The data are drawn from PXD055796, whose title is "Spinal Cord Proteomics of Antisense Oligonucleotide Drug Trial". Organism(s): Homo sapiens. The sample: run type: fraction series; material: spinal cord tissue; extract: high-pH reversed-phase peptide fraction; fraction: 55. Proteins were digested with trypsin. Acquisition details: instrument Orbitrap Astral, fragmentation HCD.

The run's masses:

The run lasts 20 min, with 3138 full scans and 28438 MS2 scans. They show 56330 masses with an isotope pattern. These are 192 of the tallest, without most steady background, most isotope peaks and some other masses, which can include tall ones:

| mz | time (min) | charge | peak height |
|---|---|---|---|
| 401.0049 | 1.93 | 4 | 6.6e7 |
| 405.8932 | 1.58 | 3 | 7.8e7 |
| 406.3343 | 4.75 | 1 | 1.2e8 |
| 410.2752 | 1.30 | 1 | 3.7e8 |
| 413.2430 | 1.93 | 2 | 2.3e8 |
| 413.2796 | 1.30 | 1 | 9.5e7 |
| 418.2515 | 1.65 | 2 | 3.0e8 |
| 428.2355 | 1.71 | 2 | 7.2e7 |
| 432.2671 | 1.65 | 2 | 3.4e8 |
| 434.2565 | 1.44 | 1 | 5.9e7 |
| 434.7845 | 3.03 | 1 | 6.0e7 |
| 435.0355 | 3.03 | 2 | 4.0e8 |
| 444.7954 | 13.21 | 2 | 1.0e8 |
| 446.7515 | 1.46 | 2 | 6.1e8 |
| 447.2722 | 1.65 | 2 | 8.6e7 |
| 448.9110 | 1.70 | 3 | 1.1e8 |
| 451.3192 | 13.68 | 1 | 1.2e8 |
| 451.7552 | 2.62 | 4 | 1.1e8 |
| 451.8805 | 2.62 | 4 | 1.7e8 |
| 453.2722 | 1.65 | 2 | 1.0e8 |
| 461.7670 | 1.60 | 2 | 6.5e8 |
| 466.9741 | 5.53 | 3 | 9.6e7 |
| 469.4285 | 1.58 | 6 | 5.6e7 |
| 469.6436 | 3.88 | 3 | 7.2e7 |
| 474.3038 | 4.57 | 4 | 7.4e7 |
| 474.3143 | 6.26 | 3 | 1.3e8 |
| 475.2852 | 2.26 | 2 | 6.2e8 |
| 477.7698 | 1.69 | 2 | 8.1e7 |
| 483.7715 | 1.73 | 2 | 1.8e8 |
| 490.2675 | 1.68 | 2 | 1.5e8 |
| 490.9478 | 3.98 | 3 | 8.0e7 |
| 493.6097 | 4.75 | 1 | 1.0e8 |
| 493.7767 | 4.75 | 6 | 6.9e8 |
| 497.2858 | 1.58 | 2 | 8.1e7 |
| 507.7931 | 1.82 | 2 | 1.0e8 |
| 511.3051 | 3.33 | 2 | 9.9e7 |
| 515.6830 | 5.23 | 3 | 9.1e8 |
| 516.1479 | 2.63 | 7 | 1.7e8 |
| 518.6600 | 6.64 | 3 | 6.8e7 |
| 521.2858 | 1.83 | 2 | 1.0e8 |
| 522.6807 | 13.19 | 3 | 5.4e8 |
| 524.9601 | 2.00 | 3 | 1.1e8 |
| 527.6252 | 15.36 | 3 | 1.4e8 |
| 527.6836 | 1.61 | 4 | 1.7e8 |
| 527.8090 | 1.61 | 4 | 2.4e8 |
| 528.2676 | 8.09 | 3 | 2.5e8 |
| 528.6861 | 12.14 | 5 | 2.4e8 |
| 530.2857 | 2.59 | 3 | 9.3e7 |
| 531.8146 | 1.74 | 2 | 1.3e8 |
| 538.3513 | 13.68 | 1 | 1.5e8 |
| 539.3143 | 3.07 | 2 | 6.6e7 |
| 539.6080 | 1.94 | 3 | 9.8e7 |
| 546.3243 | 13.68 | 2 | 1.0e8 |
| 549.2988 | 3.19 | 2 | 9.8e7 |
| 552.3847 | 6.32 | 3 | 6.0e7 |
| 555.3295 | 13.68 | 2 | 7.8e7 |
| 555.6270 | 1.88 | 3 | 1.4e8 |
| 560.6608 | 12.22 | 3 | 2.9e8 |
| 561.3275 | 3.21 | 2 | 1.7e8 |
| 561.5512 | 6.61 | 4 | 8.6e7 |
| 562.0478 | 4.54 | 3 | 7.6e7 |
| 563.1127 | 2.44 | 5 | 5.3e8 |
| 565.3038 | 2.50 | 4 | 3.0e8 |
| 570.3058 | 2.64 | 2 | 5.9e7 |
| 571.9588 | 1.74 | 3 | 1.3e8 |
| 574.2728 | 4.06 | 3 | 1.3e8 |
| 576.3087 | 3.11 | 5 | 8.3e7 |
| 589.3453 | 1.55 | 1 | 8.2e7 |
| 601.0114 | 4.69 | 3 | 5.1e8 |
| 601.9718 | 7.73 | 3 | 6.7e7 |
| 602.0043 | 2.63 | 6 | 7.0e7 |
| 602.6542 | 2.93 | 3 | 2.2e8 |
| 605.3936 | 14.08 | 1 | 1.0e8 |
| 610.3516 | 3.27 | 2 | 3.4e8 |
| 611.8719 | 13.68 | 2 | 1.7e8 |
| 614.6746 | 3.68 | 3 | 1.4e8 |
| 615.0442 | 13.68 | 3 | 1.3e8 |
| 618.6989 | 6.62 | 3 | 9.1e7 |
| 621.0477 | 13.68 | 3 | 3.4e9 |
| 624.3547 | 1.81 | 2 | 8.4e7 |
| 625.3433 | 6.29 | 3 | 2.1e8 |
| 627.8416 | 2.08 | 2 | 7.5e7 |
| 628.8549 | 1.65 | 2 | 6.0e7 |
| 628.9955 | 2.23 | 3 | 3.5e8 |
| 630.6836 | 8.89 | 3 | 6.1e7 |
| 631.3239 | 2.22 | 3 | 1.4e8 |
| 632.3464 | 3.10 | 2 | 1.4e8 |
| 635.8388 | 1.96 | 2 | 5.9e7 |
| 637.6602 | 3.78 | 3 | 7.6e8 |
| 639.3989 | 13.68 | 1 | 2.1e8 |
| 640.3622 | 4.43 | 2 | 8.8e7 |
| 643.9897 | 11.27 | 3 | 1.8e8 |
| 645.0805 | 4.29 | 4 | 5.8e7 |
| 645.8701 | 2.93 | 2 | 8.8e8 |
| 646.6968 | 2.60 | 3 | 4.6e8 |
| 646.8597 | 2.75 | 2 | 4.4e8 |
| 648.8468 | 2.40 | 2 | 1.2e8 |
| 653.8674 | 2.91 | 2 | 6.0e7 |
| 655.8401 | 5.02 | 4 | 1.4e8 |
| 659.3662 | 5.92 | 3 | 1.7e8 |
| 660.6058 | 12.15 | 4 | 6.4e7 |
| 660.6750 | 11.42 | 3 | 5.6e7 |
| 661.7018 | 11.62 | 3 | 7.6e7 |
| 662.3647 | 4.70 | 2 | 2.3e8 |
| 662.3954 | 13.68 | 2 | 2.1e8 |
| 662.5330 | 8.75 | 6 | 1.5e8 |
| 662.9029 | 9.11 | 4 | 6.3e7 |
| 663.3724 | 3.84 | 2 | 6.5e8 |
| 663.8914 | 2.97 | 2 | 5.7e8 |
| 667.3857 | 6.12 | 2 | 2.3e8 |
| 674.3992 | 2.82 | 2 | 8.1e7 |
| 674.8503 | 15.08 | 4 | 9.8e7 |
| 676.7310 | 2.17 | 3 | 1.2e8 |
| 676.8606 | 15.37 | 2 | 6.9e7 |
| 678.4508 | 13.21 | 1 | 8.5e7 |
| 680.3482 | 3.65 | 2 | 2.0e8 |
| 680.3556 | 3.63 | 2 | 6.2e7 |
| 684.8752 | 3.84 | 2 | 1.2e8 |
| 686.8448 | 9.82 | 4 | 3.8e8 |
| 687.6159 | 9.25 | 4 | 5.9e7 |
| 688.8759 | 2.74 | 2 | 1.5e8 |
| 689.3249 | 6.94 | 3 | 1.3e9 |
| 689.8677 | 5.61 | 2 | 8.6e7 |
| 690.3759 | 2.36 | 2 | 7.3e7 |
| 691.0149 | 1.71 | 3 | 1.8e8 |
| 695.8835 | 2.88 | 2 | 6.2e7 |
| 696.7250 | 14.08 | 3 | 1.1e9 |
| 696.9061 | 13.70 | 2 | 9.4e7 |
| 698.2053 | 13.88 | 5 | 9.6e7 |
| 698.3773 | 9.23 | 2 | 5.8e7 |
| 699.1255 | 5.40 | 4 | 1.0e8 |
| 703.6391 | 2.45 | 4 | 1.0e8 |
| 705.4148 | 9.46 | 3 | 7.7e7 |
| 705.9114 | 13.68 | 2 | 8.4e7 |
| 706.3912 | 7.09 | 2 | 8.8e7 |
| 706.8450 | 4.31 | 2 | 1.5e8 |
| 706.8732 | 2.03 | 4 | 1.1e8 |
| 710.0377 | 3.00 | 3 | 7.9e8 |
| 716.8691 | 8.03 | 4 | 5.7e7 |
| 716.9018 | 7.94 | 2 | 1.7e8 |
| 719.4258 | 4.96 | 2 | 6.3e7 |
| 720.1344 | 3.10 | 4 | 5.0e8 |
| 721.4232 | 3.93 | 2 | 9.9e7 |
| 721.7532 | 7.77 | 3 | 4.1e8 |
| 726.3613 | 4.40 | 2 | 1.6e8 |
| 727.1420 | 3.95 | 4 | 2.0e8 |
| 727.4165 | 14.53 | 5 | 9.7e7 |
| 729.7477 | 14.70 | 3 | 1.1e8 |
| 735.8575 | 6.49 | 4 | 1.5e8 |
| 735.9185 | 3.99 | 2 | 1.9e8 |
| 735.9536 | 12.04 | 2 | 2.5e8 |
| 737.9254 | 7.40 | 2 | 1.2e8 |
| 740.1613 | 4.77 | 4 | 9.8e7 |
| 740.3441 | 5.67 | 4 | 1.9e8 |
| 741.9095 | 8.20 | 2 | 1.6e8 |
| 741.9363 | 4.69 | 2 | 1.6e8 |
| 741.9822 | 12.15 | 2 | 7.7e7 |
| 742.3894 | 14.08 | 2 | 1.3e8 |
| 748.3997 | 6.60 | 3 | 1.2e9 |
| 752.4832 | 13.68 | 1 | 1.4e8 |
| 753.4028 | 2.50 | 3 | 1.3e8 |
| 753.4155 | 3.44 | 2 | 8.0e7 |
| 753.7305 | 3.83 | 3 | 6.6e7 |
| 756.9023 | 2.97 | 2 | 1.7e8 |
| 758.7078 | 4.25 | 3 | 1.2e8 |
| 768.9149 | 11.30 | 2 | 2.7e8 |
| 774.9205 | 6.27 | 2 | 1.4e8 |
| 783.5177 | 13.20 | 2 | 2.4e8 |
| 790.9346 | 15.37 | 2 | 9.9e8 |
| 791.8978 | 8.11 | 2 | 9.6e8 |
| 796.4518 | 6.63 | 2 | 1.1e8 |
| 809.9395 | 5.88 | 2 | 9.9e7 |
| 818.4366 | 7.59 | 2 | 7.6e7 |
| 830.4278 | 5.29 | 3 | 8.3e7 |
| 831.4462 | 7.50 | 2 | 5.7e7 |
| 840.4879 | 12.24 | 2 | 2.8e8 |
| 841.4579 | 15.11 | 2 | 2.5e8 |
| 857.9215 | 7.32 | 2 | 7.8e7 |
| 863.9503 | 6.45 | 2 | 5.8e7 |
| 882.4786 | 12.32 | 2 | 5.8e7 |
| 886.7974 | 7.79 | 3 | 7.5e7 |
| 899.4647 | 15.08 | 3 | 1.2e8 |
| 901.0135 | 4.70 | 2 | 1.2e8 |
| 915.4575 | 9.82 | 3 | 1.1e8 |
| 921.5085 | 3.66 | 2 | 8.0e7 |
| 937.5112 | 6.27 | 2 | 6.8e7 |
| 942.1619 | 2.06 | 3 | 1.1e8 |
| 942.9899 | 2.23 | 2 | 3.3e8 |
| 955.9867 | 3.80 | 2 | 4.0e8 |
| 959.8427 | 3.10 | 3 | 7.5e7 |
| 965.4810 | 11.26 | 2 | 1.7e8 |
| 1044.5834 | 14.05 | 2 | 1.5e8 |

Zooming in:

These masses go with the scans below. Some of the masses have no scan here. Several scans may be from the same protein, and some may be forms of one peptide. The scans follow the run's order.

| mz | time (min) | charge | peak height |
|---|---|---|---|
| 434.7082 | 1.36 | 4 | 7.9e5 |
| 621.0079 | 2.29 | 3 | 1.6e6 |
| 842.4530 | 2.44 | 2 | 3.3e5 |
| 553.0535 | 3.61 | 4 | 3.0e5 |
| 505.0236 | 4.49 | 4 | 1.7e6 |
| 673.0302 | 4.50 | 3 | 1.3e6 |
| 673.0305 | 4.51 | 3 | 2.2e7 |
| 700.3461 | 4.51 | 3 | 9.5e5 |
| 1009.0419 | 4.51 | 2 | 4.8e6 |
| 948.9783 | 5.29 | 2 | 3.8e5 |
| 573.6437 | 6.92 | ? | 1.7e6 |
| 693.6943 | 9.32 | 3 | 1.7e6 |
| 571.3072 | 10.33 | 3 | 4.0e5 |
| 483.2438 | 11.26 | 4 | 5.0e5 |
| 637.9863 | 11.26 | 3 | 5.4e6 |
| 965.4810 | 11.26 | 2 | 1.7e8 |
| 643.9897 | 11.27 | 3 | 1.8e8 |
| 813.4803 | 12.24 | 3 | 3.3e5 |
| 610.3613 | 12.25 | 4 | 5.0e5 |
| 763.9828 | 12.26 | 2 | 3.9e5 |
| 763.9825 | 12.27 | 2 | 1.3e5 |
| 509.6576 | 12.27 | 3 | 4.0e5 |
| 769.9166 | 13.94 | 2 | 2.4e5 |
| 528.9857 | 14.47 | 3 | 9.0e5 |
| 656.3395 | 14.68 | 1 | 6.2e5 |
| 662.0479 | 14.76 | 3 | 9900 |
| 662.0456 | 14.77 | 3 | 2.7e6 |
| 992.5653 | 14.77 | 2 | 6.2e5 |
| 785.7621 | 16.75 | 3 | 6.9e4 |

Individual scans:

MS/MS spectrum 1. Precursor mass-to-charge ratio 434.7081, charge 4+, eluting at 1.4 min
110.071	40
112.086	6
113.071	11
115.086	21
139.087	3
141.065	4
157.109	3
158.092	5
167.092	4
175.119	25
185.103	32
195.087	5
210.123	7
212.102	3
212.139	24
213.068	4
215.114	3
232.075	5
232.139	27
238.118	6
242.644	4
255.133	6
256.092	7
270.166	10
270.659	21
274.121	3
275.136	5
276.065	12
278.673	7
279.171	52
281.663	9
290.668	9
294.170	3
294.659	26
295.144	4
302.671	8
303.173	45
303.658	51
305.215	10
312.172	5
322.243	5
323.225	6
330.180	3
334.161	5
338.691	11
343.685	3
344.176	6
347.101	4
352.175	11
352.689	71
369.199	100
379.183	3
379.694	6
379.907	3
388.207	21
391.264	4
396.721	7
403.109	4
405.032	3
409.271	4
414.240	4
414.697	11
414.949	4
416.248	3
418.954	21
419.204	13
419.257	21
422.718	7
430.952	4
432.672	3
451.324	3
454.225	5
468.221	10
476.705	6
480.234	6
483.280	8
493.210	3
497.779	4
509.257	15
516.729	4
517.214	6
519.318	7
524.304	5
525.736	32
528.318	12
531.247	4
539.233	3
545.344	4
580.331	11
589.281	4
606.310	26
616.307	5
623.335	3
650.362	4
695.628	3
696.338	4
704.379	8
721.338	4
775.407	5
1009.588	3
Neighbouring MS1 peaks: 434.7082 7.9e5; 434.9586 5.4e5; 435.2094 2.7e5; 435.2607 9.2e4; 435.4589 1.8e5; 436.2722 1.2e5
Peak labels:
| m/z | ion |
|---|---|
| 175.119 | y1 |
| 232.139 | y2 |
| 369.199 | y3 |
| 185.103 | y3²⁺ |
| 419.257 | b1 |
| 157.109 | y1-H2O |
| 158.092 | y1-NH3 |
| 215.114 | y2-NH3 |
| 352.175 | y3-NH3 |
| 775.407 | b5-CH4SO |
| 391.264 | a1 |
| 274.121 | int. MAA |
| 347.101 | int. AC[Carbamidomethyl]D |
| 110.071 | H immonium |
| 112.086 | R-NH3 immonium |
| 305.215 | intact tag |
Possible identities:
  [TMTpro]-NM[Oxidation]MAAC[Carbamidomethyl]DPRHGR: 45%
  [TMTpro]-NMM[Oxidation]AAC[Carbamidomethyl]DPRHGR: 45%
The fragments leave the site open.
Source protein: Tubulin beta-4A chain (TUBB4A, P04350) (or a close relative)

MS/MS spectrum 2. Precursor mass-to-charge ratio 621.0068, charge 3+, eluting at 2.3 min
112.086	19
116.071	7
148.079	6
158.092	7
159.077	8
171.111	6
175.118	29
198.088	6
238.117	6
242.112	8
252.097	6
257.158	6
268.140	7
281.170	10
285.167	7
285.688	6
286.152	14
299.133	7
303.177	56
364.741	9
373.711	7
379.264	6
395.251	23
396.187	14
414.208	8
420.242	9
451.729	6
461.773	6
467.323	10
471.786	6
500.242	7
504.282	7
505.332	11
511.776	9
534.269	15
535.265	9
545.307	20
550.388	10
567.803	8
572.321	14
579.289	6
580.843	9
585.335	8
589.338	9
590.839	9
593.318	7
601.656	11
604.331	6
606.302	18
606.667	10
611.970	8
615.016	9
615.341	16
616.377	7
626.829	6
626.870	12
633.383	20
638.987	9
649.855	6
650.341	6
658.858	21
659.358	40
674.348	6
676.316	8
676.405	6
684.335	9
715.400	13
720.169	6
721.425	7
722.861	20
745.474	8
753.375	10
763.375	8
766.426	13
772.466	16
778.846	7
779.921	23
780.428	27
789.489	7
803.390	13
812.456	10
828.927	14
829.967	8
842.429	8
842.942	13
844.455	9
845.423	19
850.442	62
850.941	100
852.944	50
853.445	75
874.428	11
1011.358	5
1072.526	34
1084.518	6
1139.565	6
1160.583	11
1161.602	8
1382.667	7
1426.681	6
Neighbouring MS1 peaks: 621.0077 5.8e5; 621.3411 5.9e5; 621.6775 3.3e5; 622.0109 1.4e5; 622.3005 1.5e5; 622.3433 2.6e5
Peak labels:
| m/z | ion |
|---|---|
| 175.118 | y1 |
| 303.177 | y2 |
| 545.307 | y4 |
| 674.348 | y5 |
| 803.390 | y6 |
| 874.428 | y7 |
| 1072.526 | y9 |
| 505.332 | b2 |
| 633.383 | b3 |
| 789.489 | b4 |
| 395.251 | b4²⁺ |
| 658.858 | b9²⁺ |
| 715.400 | b10²⁺ |
| 779.921 | b11²⁺ |
| 158.092 | y1-NH3 |
| 285.167 | y2-H2O |
| 286.152 | y2-NH3 |
| 414.208 | y3-H2O |
| 606.302 | y10-NH3²⁺ |
| 1426.681 | y12-NH3 |
| 772.466 | b4-NH3 |
| 585.335 | b8-H2O²⁺ |
| 649.855 | b9-H2O²⁺ |
| 650.341 | b9-NH3²⁺ |
| 615.341 | precursor-NH3³⁺ |
| 112.086 | R-NH3 immonium |
| 780.428 | b11²⁺ 13C |
Possible identities:
  [TMTpro]-LSQRPTAEELEQR: 99%
Source protein: Phosphatase and actin regulator 1 (PHACTR1, Q9C0D0)

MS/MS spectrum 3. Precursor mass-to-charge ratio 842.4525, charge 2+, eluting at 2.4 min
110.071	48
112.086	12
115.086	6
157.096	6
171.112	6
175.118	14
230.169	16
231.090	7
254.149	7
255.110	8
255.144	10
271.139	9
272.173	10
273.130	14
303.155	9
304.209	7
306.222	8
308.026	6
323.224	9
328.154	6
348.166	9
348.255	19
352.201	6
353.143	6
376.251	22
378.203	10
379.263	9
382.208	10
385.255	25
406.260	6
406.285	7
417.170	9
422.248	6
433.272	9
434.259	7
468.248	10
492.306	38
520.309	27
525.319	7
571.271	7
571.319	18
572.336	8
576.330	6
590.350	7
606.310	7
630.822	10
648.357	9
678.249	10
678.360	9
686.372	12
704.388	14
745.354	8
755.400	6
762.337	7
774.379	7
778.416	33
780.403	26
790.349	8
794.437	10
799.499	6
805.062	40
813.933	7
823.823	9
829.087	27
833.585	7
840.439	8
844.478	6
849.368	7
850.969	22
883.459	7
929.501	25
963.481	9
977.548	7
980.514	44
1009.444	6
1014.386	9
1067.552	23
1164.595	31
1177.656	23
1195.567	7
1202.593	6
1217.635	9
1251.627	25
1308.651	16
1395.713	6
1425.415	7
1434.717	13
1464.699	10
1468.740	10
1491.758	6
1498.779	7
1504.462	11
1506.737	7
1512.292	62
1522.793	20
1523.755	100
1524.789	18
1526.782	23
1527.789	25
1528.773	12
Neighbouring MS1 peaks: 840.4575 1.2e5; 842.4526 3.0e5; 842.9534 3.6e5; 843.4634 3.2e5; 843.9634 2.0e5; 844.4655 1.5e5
Peak labels:
| m/z | ion |
|---|---|
| 175.118 | y1 |
| 272.173 | y2 |
| 385.255 | y3 |
| 571.319 | y5 |
| 755.400 | y7 |
| 378.203 | y7²⁺ |
| 883.459 | y8 |
| 980.514 | y9 |
| 1067.552 | y10 |
| 1164.595 | y11 |
| 1251.627 | y12 |
| 1308.651 | y13 |
| 376.251 | b1 |
| 433.272 | b2 |
| 520.309 | b3 |
| 704.388 | b5 |
| 929.501 | b7 |
| 255.144 | y2-NH3 |
| 963.481 | y9-NH3 |
| 686.372 | b5-H2O |
| 1395.713 | b12-NH3 |
| 1491.758 | b13-H2O |
| 348.255 | a1 |
| 492.306 | a3 |
| 112.086 | R-NH3 immonium |
Possible identities:
  [TMTpro]-AGSPSPQPSGELPR: 99%
Source protein: Rho GTPase-activating protein 45 (ARHGAP45, Q92619)

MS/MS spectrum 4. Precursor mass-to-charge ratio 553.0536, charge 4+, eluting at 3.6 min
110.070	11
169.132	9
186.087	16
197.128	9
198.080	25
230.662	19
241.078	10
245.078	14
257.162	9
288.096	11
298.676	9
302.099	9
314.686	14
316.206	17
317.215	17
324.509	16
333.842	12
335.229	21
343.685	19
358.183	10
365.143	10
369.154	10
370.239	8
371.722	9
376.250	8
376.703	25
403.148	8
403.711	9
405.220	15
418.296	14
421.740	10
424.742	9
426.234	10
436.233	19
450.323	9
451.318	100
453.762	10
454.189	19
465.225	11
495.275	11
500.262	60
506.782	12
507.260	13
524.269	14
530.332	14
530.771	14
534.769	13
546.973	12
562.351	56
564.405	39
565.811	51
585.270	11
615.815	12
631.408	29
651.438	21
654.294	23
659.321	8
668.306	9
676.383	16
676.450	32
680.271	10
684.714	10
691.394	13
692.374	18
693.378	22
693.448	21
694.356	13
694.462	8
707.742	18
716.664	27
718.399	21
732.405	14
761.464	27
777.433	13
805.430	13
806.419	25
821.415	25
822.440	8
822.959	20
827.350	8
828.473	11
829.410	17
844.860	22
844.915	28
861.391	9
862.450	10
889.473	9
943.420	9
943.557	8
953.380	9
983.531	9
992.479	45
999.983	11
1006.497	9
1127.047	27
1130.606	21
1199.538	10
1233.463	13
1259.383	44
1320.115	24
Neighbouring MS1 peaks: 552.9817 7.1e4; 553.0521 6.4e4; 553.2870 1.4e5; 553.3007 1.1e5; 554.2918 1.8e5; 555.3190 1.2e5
Peak labels:
| m/z | ion |
|---|---|
| 451.318 | y1 |
| 693.448 | y3 |
| 376.250 | b1 |
| 257.162 | b2²⁺ |
| 889.473 | b6 |
| 1130.606 | b8 |
| 565.811 | b8²⁺ |
| 694.356 | b10²⁺ |
| 562.351 | y2-H2O |
| 298.676 | b3-H2O²⁺ |
| 436.233 | b6-H2O²⁺ |
| 500.262 | b7-H2O²⁺ |
| 806.419 | b12-H2O²⁺ |
| 110.070 | H immonium |
Possible identities:
  [TMTpro]-AHTSSTQLQEELEK[TMTpro]: 99%
Source protein: SEC23-interacting protein (SEC23IP, Q9Y6Y8)

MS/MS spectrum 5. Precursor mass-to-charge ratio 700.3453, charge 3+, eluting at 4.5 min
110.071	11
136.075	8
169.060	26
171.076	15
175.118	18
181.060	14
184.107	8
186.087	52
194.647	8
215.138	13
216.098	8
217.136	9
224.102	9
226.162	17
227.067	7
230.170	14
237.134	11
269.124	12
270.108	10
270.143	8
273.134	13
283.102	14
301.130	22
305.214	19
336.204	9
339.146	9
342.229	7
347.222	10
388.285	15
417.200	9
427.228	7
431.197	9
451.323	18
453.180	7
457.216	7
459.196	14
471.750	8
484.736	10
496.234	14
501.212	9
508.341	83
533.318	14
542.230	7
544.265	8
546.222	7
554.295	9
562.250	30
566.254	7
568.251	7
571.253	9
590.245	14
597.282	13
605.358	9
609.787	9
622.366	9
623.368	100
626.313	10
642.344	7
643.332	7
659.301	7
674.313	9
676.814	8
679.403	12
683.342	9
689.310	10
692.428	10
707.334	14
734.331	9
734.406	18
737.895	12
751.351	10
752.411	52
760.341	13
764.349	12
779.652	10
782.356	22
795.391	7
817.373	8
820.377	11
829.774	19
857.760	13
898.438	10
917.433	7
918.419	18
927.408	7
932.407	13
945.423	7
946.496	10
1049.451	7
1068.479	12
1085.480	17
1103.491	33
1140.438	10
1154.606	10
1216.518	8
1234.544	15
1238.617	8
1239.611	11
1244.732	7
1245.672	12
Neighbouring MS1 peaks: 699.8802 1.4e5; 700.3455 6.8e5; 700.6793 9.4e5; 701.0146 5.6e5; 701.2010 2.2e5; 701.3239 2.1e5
Peak labels:
| m/z | ion |
|---|---|
| 451.323 | y1 |
| 226.162 | y1²⁺ |
| 508.341 | y2 |
| 623.368 | y3 |
| 752.411 | y4 |
| 1154.606 | y8 |
| 186.087 | b2 |
| 782.356 | b7 |
| 945.423 | b8 |
| 1103.491 | b10 |
| 1234.544 | b11 |
| 674.313 | b12²⁺ |
| 605.358 | y3-H2O |
| 734.406 | y4-H2O |
| 898.438 | y13-NH3²⁺ |
| 169.060 | b2-NH3 |
| 269.124 | b3-H2O |
| 270.108 | b3-NH3 |
| 764.349 | b7-H2O |
| 927.408 | b8-H2O |
| 1085.480 | b10-H2O |
| 1216.518 | b11-H2O |
| 917.433 | a8 |
| 237.134 | int. VH |
| 273.134 | int. HY-CO |
| 301.130 | int. HY |
| 336.204 | int. VVH |
| 431.197 | int. GMLE |
| 453.180 | int. YTGM |
| 459.196 | int. HYTG |
| 496.234 | int. C[Carbamidomethyl]VVH |
| 110.071 | H immonium |
| 136.075 | Y immonium |
| 305.214 | intact tag |
Possible identities:
  GQTC[Carbamidomethyl]VVHYTGMLEDGK[TMTpro]: 99%
Source protein: Peptidyl-prolyl cis-trans isomerase FKBP1A (FKBP1A, P62942)

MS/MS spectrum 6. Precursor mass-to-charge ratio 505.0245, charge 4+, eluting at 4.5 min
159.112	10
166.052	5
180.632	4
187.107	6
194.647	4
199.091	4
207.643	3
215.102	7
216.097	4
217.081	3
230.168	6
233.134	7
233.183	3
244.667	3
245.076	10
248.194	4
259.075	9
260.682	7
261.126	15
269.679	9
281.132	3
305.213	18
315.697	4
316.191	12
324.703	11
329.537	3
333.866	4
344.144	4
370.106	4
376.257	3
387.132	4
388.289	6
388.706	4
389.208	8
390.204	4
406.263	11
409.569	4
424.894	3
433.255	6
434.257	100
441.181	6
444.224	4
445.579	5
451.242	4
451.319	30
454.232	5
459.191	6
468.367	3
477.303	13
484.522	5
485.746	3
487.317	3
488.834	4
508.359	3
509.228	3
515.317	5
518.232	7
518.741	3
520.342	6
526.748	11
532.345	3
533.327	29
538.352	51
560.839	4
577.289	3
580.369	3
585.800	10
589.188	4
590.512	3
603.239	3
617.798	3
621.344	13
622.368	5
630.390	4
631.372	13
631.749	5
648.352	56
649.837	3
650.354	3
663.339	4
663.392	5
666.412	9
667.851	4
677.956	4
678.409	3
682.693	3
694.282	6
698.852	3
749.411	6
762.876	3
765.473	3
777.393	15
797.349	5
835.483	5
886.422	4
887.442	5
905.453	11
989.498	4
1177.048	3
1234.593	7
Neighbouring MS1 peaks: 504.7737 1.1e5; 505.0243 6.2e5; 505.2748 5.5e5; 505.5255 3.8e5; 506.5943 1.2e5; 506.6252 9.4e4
Peak labels:
| m/z | ion |
|---|---|
| 451.319 | y1 |
| 538.352 | y2 |
| 269.679 | y2²⁺ |
| 666.412 | y3 |
| 765.473 | y4 |
| 434.257 | b1 |
| 533.327 | b2 |
| 648.352 | b3 |
| 777.393 | b4 |
| 905.453 | b5 |
| 520.342 | y2-H2O |
| 324.703 | y3-H2O²⁺ |
| 835.483 | y5-NH3 |
| 515.317 | b2-H2O |
| 887.442 | b5-H2O |
| 1234.593 | b8-H2O |
| 406.263 | a1 |
| 159.112 | int. SV-CO |
| 187.107 | int. SV |
| 215.102 | int. VD |
| 216.097 | int. QS |
| 217.081 | int. DE-CO |
| 233.134 | int. M[Oxidation]L-CO |
| 245.076 | int. DE |
| 261.126 | int. M[Oxidation]L |
| 344.144 | int. VDE |
| 305.213 | intact tag |
Possible identities:
  [TMTpro]-EVDEQM[Oxidation]LSVQSK[TMTpro]: 99%
Source protein: Tubulin beta-4A chain (TUBB4A, P04350)

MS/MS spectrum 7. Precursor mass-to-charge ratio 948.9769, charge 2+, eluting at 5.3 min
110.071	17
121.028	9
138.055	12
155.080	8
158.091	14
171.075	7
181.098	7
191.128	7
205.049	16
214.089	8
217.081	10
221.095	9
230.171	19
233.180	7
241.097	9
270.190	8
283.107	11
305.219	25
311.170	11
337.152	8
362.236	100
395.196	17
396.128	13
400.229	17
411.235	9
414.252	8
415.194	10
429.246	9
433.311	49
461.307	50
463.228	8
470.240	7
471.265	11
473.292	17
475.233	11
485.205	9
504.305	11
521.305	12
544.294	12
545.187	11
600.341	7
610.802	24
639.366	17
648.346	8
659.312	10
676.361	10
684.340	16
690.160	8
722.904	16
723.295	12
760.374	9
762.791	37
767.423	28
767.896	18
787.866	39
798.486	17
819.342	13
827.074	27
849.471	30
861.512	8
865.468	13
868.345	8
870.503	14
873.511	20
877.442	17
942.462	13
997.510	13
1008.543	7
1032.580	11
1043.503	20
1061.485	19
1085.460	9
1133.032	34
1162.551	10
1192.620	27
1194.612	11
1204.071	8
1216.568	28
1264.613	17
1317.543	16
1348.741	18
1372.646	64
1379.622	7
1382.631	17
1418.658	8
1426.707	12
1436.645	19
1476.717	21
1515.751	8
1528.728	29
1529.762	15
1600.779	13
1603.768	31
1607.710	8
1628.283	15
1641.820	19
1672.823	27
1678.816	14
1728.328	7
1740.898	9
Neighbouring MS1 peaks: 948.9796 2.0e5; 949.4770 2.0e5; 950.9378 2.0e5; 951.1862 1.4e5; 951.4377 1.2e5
Peak labels:
| m/z | ion |
|---|---|
| 1436.645 | y13 |
| 362.236 | b1 |
| 461.307 | b2 |
| 873.511 | b6 |
| 158.091 | y1-NH3 |
| 270.190 | y2-H2O |
| 475.233 | y4-NH3 |
| 760.374 | y7-CH4SO |
| 1372.646 | y13-CH4SO |
| 1418.658 | y13-H2O |
| 433.311 | a2 |
Possible identities:
  [TMTpro]-GVPVSEAEC[Carbamidomethyl]TAM[Oxidation]GLR: 60%
Source protein: Mitochondrial amidoxime reducing component 2 (MTARC2, Q969Z3) (or a close relative), if the peptide is right

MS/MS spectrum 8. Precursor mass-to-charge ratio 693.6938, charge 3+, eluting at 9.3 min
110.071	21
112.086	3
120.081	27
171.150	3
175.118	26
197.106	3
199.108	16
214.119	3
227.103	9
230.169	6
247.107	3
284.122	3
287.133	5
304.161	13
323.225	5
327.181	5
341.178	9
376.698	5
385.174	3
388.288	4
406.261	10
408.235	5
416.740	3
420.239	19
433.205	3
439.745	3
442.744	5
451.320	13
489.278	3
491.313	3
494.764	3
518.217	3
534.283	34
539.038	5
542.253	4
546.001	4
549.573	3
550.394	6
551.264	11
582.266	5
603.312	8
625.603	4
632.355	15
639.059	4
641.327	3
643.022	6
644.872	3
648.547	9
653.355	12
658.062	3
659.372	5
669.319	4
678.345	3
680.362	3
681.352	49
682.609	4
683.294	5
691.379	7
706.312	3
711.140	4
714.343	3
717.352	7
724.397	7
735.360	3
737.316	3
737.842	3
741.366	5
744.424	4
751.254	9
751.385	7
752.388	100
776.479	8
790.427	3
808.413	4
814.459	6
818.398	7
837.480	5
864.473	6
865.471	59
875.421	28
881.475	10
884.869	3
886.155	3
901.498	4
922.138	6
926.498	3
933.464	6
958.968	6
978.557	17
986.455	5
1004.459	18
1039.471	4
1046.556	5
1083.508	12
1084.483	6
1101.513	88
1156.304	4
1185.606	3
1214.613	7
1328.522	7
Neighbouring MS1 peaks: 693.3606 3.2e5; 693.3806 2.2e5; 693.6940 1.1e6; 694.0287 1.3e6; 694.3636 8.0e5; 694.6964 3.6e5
Peak labels:
| m/z | ion |
|---|---|
| 175.118 | y1 |
| 304.161 | y2 |
| 433.205 | y3 |
| 603.312 | y5 |
| 717.352 | y6 |
| 818.398 | y7 |
| 875.421 | y8 |
| 1004.459 | y9 |
| 1101.513 | y10 |
| 551.264 | y10²⁺ |
| 420.239 | b1 |
| 534.283 | b2 |
| 681.352 | b3 |
| 752.388 | b4 |
| 865.471 | b5 |
| 978.557 | b6 |
| 287.133 | y2-NH3 |
| 986.455 | y9-H2O |
| 1083.508 | y10-H2O |
| 1084.483 | y10-NH3 |
| 542.253 | y10-H2O²⁺ |
| 735.360 | b4-NH3 |
| 653.355 | a3 |
| 724.397 | a4 |
| 837.480 | a5 |
| 199.108 | int. PE-CO |
| 227.103 | int. PE |
| 284.122 | int. PEG |
| 385.174 | int. PEGT |
| 112.086 | R-NH3 immonium |
| 120.081 | F immonium |
Possible identities:
  [TMTpro]-DNFALIPEGTNGIEER: 99%
Source protein: Dihydropyrimidinase-related protein 4 (DPYSL4, O14531)

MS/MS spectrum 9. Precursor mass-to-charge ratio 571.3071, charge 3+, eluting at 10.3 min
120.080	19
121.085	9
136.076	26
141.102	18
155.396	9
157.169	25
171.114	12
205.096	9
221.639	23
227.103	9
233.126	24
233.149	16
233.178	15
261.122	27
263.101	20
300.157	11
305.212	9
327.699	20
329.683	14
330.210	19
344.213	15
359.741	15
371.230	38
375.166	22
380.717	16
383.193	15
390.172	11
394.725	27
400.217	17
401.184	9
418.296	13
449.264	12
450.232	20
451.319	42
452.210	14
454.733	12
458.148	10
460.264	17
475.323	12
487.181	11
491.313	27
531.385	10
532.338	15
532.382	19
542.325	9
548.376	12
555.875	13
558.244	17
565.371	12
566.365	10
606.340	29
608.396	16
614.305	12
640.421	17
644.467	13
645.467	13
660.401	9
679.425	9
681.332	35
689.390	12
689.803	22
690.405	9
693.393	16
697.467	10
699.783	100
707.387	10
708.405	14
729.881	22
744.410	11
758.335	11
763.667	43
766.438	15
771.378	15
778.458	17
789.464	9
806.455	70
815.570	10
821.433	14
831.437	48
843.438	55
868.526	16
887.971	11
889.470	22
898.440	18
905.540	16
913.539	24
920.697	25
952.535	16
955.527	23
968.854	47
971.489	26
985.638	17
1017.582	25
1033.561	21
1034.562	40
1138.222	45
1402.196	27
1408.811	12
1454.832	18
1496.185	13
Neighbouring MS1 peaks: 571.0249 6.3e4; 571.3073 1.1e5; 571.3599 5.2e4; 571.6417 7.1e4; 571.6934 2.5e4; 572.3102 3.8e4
Peak labels:
| m/z | ion |
|---|---|
| 233.149 | y2 |
| 491.313 | b2 |
| 606.340 | b3 |
| 707.387 | b4 |
| 806.455 | b5 |
| 1034.562 | b7 |
| 400.217 | y4-H2O |
| 778.458 | a5 |
| 136.076 | Y immonium |
| 305.212 | intact tag |
Possible identities:
  [TMTpro]-VSDTVVEPYNATL: 80%
Source protein: Tubulin beta-4A chain (TUBB4A, P04350) (or a close relative), if the peptide is right

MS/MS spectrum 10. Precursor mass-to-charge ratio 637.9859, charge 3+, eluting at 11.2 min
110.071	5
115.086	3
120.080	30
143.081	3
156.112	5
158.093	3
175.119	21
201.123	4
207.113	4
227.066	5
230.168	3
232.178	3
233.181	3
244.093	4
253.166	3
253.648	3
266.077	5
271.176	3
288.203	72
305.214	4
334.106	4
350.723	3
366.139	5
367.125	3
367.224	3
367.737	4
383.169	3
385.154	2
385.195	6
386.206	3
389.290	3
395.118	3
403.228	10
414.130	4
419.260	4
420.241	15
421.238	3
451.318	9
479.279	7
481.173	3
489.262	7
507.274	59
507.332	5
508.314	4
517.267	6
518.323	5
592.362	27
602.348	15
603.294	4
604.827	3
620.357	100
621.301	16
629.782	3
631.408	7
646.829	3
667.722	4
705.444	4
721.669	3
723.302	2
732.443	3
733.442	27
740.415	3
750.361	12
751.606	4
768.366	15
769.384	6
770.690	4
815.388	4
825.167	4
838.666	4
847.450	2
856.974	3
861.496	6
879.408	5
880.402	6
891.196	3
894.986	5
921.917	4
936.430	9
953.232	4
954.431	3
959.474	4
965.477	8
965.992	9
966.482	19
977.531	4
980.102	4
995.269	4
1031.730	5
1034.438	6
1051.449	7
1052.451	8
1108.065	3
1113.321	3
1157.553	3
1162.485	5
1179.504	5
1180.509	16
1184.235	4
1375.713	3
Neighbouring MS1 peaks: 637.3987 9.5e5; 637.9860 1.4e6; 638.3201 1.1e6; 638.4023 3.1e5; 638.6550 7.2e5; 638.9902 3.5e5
Peak labels:
| m/z | ion |
|---|---|
| 175.119 | y1 |
| 288.203 | y2 |
| 403.228 | y3 |
| 621.301 | y5 |
| 768.366 | y6 |
| 879.408 | y7 |
| 936.430 | y8 |
| 1051.449 | y9 |
| 1179.504 | y10 |
| 420.241 | b1 |
| 507.274 | b2 |
| 620.357 | b3 |
| 733.442 | b4 |
| 861.496 | b5 |
| 158.093 | y1-NH3 |
| 271.176 | y2-NH3 |
| 386.206 | y3-NH3 |
| 603.294 | y5-H2O |
| 750.361 | y6-H2O |
| 1034.438 | y9-NH3 |
| 1162.485 | y10-NH3 |
| 489.262 | b2-H2O |
| 602.348 | b3-H2O |
| 479.279 | a2 |
| 592.362 | a3 |
| 705.444 | a4 |
| 201.123 | int. SL |
| 244.093 | int. QD |
| 334.106 | int. SMD |
| 481.173 | int. FSMD |
| 120.080 | F immonium |
| 305.214 | intact tag |
| 1052.451 | y9 13C |
Possible identities:
  [TMTpro]-DSLLQDGE[Dehydrated]FSMDLR: 60%
  [TMTpro]-DSLLQD[Dehydrated]GEFSMDLR: 25%
The fragments leave the site open.
Source protein: Profilin-1 (PFN1, P07737)

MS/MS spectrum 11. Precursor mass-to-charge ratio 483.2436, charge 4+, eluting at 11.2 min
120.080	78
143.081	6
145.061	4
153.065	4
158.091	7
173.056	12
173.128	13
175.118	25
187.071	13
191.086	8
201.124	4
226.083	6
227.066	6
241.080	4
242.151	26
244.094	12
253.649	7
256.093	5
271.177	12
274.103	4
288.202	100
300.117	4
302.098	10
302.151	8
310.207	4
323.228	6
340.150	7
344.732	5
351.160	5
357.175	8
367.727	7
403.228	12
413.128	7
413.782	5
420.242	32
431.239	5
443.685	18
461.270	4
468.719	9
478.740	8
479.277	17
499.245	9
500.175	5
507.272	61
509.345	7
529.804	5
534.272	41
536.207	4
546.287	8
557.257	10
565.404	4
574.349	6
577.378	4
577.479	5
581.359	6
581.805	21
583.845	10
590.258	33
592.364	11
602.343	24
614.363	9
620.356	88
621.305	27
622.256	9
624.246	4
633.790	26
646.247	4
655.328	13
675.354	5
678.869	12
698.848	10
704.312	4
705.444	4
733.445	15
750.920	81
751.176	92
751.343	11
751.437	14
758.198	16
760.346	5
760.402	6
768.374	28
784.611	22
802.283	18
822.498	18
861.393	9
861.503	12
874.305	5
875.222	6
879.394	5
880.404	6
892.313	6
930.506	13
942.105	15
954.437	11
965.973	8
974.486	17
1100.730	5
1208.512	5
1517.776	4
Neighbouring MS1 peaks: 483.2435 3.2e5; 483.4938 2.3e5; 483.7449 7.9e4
Peak labels:
| m/z | ion |
|---|---|
| 175.118 | y1 |
| 288.202 | y2 |
| 403.228 | y3 |
| 534.272 | y4 |
| 621.305 | y5 |
| 768.374 | y6 |
| 954.437 | y8 |
| 420.242 | b1 |
| 507.272 | b2 |
| 620.356 | b3 |
| 733.445 | b4 |
| 861.503 | b5 |
| 158.091 | y1-NH3 |
| 271.177 | y2-NH3 |
| 302.151 | y5-H2O²⁺ |
| 751.343 | y6-NH3 |
| 879.394 | y7-H2O |
| 468.719 | y8-H2O²⁺ |
| 590.258 | y10-H2O²⁺ |
| 602.343 | b3-H2O |
| 479.277 | a2 |
| 592.364 | a3 |
| 705.444 | a4 |
| 478.740 | precursor-H2O⁴⁺ |
| 145.061 | int. DG-CO |
| 173.056 | int. DG |
| 173.128 | int. SL-CO |
| 187.071 | int. GE |
| 201.124 | int. SL |
| 242.151 | int. LQ |
| 244.094 | int. QD |
| 302.098 | int. DGE |
| 357.175 | int. LQD |
| 120.080 | F immonium |
| 880.404 | y7-H2O 13C |
Possible identities:
  [TMTpro]-DSLLQDGEFSMDLR: 99%
Source protein: Profilin-1 (PFN1, P07737)

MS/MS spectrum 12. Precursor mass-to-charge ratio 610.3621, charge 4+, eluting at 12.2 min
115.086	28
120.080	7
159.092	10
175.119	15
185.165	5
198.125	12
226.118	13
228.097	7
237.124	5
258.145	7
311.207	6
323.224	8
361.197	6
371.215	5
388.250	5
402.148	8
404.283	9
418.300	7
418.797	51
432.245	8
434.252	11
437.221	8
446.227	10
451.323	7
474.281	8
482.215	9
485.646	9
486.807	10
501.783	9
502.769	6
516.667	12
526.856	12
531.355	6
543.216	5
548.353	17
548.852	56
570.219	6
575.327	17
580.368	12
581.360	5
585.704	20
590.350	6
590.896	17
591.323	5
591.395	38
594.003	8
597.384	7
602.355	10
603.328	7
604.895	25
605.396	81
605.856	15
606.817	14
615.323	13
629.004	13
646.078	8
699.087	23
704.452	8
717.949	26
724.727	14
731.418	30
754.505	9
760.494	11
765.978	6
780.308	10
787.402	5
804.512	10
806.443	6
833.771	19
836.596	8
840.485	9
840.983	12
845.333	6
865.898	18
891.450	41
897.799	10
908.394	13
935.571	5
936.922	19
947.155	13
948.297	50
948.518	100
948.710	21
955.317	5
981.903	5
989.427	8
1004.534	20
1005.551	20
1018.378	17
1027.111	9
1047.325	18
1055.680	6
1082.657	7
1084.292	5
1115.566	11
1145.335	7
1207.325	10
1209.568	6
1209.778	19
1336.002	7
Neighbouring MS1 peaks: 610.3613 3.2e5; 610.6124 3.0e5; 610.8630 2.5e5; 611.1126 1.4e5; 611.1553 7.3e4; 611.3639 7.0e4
Peak labels:
| m/z | ion |
|---|---|
| 175.119 | y1 |
| 361.197 | y2 |
| 474.281 | y3 |
| 731.418 | y6 |
| 891.450 | y7 |
| 446.227 | y7²⁺ |
| 1004.534 | y8 |
| 502.769 | y8²⁺ |
| 615.323 | y10²⁺ |
| 404.283 | b1 |
| 418.797 | b2²⁺ |
| 548.852 | b4²⁺ |
| 1209.778 | b5 |
| 605.396 | b5²⁺ |
| 717.949 | b7²⁺ |
| 437.221 | y7-H2O²⁺ |
| 1115.566 | y9-NH3 |
| 606.817 | y10-NH3²⁺ |
| 765.978 | b8-NH3²⁺ |
| 605.856 | precursor-H2O⁴⁺ |
| 258.145 | int. GTV |
| 159.092 | W immonium |
Possible identities:
  [TMTpro]-VK[TMTpro]PYLPQIC[Carbamidomethyl]GTVLWR: 98%
Source protein: Splicing factor 3B subunit 1 (SF3B1, O75533)

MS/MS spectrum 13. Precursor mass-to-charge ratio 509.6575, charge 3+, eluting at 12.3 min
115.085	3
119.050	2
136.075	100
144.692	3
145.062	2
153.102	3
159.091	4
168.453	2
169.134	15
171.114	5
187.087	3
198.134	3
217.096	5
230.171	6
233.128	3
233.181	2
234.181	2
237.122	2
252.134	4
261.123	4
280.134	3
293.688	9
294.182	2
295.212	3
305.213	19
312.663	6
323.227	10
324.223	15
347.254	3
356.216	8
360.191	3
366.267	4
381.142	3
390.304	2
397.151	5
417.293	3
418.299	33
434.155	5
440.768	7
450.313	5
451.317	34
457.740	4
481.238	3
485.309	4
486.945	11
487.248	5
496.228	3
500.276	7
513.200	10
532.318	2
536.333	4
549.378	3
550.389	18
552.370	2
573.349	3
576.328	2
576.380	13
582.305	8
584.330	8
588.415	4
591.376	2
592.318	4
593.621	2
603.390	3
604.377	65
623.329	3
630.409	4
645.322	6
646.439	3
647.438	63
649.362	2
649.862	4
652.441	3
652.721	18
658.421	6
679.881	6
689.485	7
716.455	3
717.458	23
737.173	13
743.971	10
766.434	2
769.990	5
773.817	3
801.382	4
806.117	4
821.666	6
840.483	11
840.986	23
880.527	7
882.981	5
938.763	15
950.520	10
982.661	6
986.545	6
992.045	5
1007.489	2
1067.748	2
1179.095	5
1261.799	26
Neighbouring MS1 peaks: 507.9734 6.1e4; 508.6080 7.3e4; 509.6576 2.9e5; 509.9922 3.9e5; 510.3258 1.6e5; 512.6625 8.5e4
Peak labels:
| m/z | ion |
|---|---|
| 451.317 | y1 |
| 550.389 | y2 |
| 647.438 | y3 |
| 324.223 | y3²⁺ |
| 418.299 | b1 |
| 604.377 | b2 |
| 717.458 | b3 |
| 880.527 | b4 |
| 630.409 | y3-NH3 |
| 390.304 | a1 |
| 576.380 | a2 |
| 233.128 | int. YP-CO |
| 261.123 | int. YP |
| 360.191 | int. YPV |
| 136.075 | Y immonium |
| 159.091 | W immonium |
| 305.213 | intact tag |
Possible identities:
  [TMTpro]-LWIYPVK[TMTpro]: 99%
Source protein: Mitochondrial amidoxime reducing component 2 (MTARC2, Q969Z3) (or a close relative)

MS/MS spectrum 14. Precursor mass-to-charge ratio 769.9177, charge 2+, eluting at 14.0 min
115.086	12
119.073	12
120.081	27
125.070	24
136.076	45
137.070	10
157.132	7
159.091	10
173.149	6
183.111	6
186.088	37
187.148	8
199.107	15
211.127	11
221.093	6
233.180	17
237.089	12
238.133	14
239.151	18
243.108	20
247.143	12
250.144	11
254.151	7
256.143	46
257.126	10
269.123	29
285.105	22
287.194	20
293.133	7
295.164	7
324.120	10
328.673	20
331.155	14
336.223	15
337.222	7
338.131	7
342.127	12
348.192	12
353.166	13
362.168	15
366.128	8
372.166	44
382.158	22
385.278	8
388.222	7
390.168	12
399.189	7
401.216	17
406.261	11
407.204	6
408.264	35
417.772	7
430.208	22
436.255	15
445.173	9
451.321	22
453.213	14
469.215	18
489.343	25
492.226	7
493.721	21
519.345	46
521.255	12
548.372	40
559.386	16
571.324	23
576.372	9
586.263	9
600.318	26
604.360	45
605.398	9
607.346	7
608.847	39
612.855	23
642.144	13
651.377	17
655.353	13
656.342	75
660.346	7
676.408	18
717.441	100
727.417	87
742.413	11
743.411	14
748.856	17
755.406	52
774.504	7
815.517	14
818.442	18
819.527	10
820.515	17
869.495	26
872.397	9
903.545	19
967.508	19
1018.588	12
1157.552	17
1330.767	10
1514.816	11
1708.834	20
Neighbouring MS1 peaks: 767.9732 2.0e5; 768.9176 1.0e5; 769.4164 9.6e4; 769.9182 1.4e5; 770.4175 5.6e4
Peak labels:
| m/z | ion |
|---|---|
| 295.164 | y2 |
| 521.255 | y4 |
| 489.343 | b2 |
| 604.360 | b3 |
| 717.441 | b4 |
| 903.545 | b6 |
| 1018.588 | b7 |
| 576.372 | a3 |
| 136.076 | Y immonium |
Possible identities:
  [TMTpro]-ALDLVSDPEYI: 30%
Source protein: Ubiquitin carboxyl-terminal hydrolase MINDY-3 (MINDY3, Q9H8M7), if the peptide is right

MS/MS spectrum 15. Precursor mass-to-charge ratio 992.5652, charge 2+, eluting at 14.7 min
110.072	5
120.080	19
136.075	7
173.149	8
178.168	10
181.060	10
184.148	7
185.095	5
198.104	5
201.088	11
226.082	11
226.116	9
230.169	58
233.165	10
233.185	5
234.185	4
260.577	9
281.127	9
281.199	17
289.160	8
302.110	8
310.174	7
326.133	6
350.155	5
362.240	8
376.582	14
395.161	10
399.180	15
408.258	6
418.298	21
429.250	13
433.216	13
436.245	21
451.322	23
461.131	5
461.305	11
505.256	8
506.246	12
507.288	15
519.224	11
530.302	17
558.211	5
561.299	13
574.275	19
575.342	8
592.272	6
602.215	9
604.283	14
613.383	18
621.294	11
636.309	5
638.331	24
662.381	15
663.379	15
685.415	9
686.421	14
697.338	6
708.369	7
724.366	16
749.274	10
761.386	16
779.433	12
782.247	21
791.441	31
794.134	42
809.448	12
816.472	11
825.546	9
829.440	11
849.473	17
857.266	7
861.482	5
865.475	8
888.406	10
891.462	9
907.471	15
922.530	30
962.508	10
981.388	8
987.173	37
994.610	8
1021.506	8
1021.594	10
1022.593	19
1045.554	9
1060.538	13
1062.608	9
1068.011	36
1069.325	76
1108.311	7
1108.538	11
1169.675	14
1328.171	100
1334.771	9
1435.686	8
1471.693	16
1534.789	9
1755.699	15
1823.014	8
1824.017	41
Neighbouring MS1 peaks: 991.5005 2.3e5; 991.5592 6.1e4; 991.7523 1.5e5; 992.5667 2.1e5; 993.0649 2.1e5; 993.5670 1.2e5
Peak labels:
| m/z | ion |
|---|---|
| 451.322 | y1 |
| 685.415 | y3 |
| 816.472 | y4 |
| 1062.608 | y6 |
| 362.240 | b1 |
| 461.305 | b2 |
| 575.342 | b3 |
| 662.381 | b4 |
| 809.448 | b5 |
| 922.530 | b6 |
| 1021.594 | b7 |
| 1045.554 | y6-NH3 |
| 791.441 | b5-H2O |
| 120.080 | F immonium |
| 136.075 | Y immonium |
Possible identities:
  [TMTpro]-GVNSFLVFMAYK[TMTpro]: 90%
Source protein: Dihydropyrimidinase-related protein 4 (DPYSL4, O14531)

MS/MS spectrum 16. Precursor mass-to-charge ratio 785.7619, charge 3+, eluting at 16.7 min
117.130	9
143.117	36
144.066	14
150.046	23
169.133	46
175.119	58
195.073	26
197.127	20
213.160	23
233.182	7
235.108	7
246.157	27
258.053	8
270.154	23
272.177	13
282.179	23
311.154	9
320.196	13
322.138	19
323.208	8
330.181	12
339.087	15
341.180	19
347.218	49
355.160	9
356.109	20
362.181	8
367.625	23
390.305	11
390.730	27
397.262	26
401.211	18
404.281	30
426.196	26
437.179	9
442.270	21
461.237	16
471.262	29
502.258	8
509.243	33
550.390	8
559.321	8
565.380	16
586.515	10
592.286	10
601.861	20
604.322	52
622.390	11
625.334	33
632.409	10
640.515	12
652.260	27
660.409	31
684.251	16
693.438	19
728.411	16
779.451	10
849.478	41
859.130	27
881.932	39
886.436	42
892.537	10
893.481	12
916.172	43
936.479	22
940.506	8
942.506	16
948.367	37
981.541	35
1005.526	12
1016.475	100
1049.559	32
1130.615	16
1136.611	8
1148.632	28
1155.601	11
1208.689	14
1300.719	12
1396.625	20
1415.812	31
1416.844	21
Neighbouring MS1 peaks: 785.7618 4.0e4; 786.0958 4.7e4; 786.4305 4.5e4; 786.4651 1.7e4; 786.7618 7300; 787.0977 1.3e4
Peak labels:
| m/z | ion |
|---|---|
| 175.119 | y1 |
| 401.211 | y3 |
| 502.258 | y4 |
| 936.479 | y8 |
| 1049.559 | y9 |
| 1148.632 | y10 |
| 1415.812 | y13 |
| 622.390 | b3 |
| 693.438 | b4 |
| 940.506 | b6 |
| 1136.611 | b8 |
| 1130.615 | y10-H2O |
| 1300.719 | y12-H2O |
| 390.305 | a1 |
Possible identities:
  [TMTpro]-LFGASC[Carbamidomethyl]PVAVLSSFLTPER: 99%
Source protein: Alpha-mannosidase 2C1 (MAN2C1, Q9NTJ4)

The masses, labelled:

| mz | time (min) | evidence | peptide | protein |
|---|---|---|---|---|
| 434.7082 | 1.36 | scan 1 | [TMTpro]-NM[Oxidation]MAAC[Carbamidomethyl]DPRHGR (site uncertain) | TUBB4A (or a close relative) |
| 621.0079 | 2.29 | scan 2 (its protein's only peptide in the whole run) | [TMTpro]-LSQRPTAEELEQR | PHACTR1 (rests on one peptide) |
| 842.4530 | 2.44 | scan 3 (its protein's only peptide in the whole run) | [TMTpro]-AGSPSPQPSGELPR | ARHGAP45 (rests on one peptide) |
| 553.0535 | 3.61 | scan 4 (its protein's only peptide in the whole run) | [TMTpro]-AHTSSTQLQEELEK[TMTpro] | SEC23IP (rests on one peptide) |
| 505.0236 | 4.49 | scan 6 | [TMTpro]-EVDEQM[Oxidation]LSVQSK[TMTpro] | TUBB4A |
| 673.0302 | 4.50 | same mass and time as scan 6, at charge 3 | [TMTpro]-EVDEQM[Oxidation]LSVQSK[TMTpro] | TUBB4A |
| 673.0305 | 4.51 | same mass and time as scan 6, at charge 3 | [TMTpro]-EVDEQM[Oxidation]LSVQSK[TMTpro] | TUBB4A |
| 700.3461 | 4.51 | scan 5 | GQTC[Carbamidomethyl]VVHYTGMLEDGK[TMTpro] | FKBP1A |
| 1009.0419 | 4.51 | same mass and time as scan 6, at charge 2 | [TMTpro]-EVDEQM[Oxidation]LSVQSK[TMTpro] | TUBB4A |
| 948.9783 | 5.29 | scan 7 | [TMTpro]-GVPVSEAEC[Carbamidomethyl]TAM[Oxidation]GLR (uncertain) | MTARC2 (or a close relative), if the peptide is right |
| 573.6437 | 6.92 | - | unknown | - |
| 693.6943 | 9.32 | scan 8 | [TMTpro]-DNFALIPEGTNGIEER | DPYSL4 |
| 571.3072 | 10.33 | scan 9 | [TMTpro]-VSDTVVEPYNATL (uncertain) | TUBB4A (or a close relative), if the peptide is right |
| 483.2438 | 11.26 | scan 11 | [TMTpro]-DSLLQDGEFSMDLR | PFN1 |
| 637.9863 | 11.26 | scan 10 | [TMTpro]-DSLLQDGE[Dehydrated]FSMDLR (site uncertain) | PFN1 |
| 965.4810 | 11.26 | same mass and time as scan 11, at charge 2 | [TMTpro]-DSLLQDGEFSMDLR | PFN1 |
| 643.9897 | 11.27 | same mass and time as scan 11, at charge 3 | [TMTpro]-DSLLQDGEFSMDLR | PFN1 |
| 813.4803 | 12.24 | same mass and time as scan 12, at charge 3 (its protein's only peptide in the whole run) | [TMTpro]-VK[TMTpro]PYLPQIC[Carbamidomethyl]GTVLWR | SF3B1 (rests on one peptide) |
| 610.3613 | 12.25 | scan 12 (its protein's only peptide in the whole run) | [TMTpro]-VK[TMTpro]PYLPQIC[Carbamidomethyl]GTVLWR | SF3B1 (rests on one peptide) |
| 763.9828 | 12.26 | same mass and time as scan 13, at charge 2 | [TMTpro]-LWIYPVK[TMTpro] | MTARC2 (or a close relative) |
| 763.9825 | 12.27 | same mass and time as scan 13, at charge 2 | [TMTpro]-LWIYPVK[TMTpro] | MTARC2 (or a close relative) |
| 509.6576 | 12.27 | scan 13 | [TMTpro]-LWIYPVK[TMTpro] | MTARC2 (or a close relative) |
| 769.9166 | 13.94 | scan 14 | [TMTpro]-ALDLVSDPEYI (only a guess) | MINDY3, if the peptide is right |
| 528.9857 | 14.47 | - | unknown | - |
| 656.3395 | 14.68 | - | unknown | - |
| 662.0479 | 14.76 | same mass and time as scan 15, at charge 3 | [TMTpro]-GVNSFLVFMAYK[TMTpro] | DPYSL4 |
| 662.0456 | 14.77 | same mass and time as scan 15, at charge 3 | [TMTpro]-GVNSFLVFMAYK[TMTpro] | DPYSL4 |
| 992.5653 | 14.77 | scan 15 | [TMTpro]-GVNSFLVFMAYK[TMTpro] | DPYSL4 |
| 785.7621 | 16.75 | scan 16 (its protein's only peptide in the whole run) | [TMTpro]-LFGASC[Carbamidomethyl]PVAVLSSFLTPER | MAN2C1 (rests on one peptide) |

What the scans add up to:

- Scans 1 and 6: 2 peptides of Tubulin beta-4A chain (TUBB4A, P04350). These scans cover residues 298-309 and 325-336 of its 444 residues. 1 of the peptides could also come from a close relative. Scan 9 may belong here too.
- Scans 8 and 15: 2 peptides of Dihydropyrimidinase-related protein 4 (DPYSL4, O14531). These scans cover residues 160-171 and 346-361 of its 572 residues.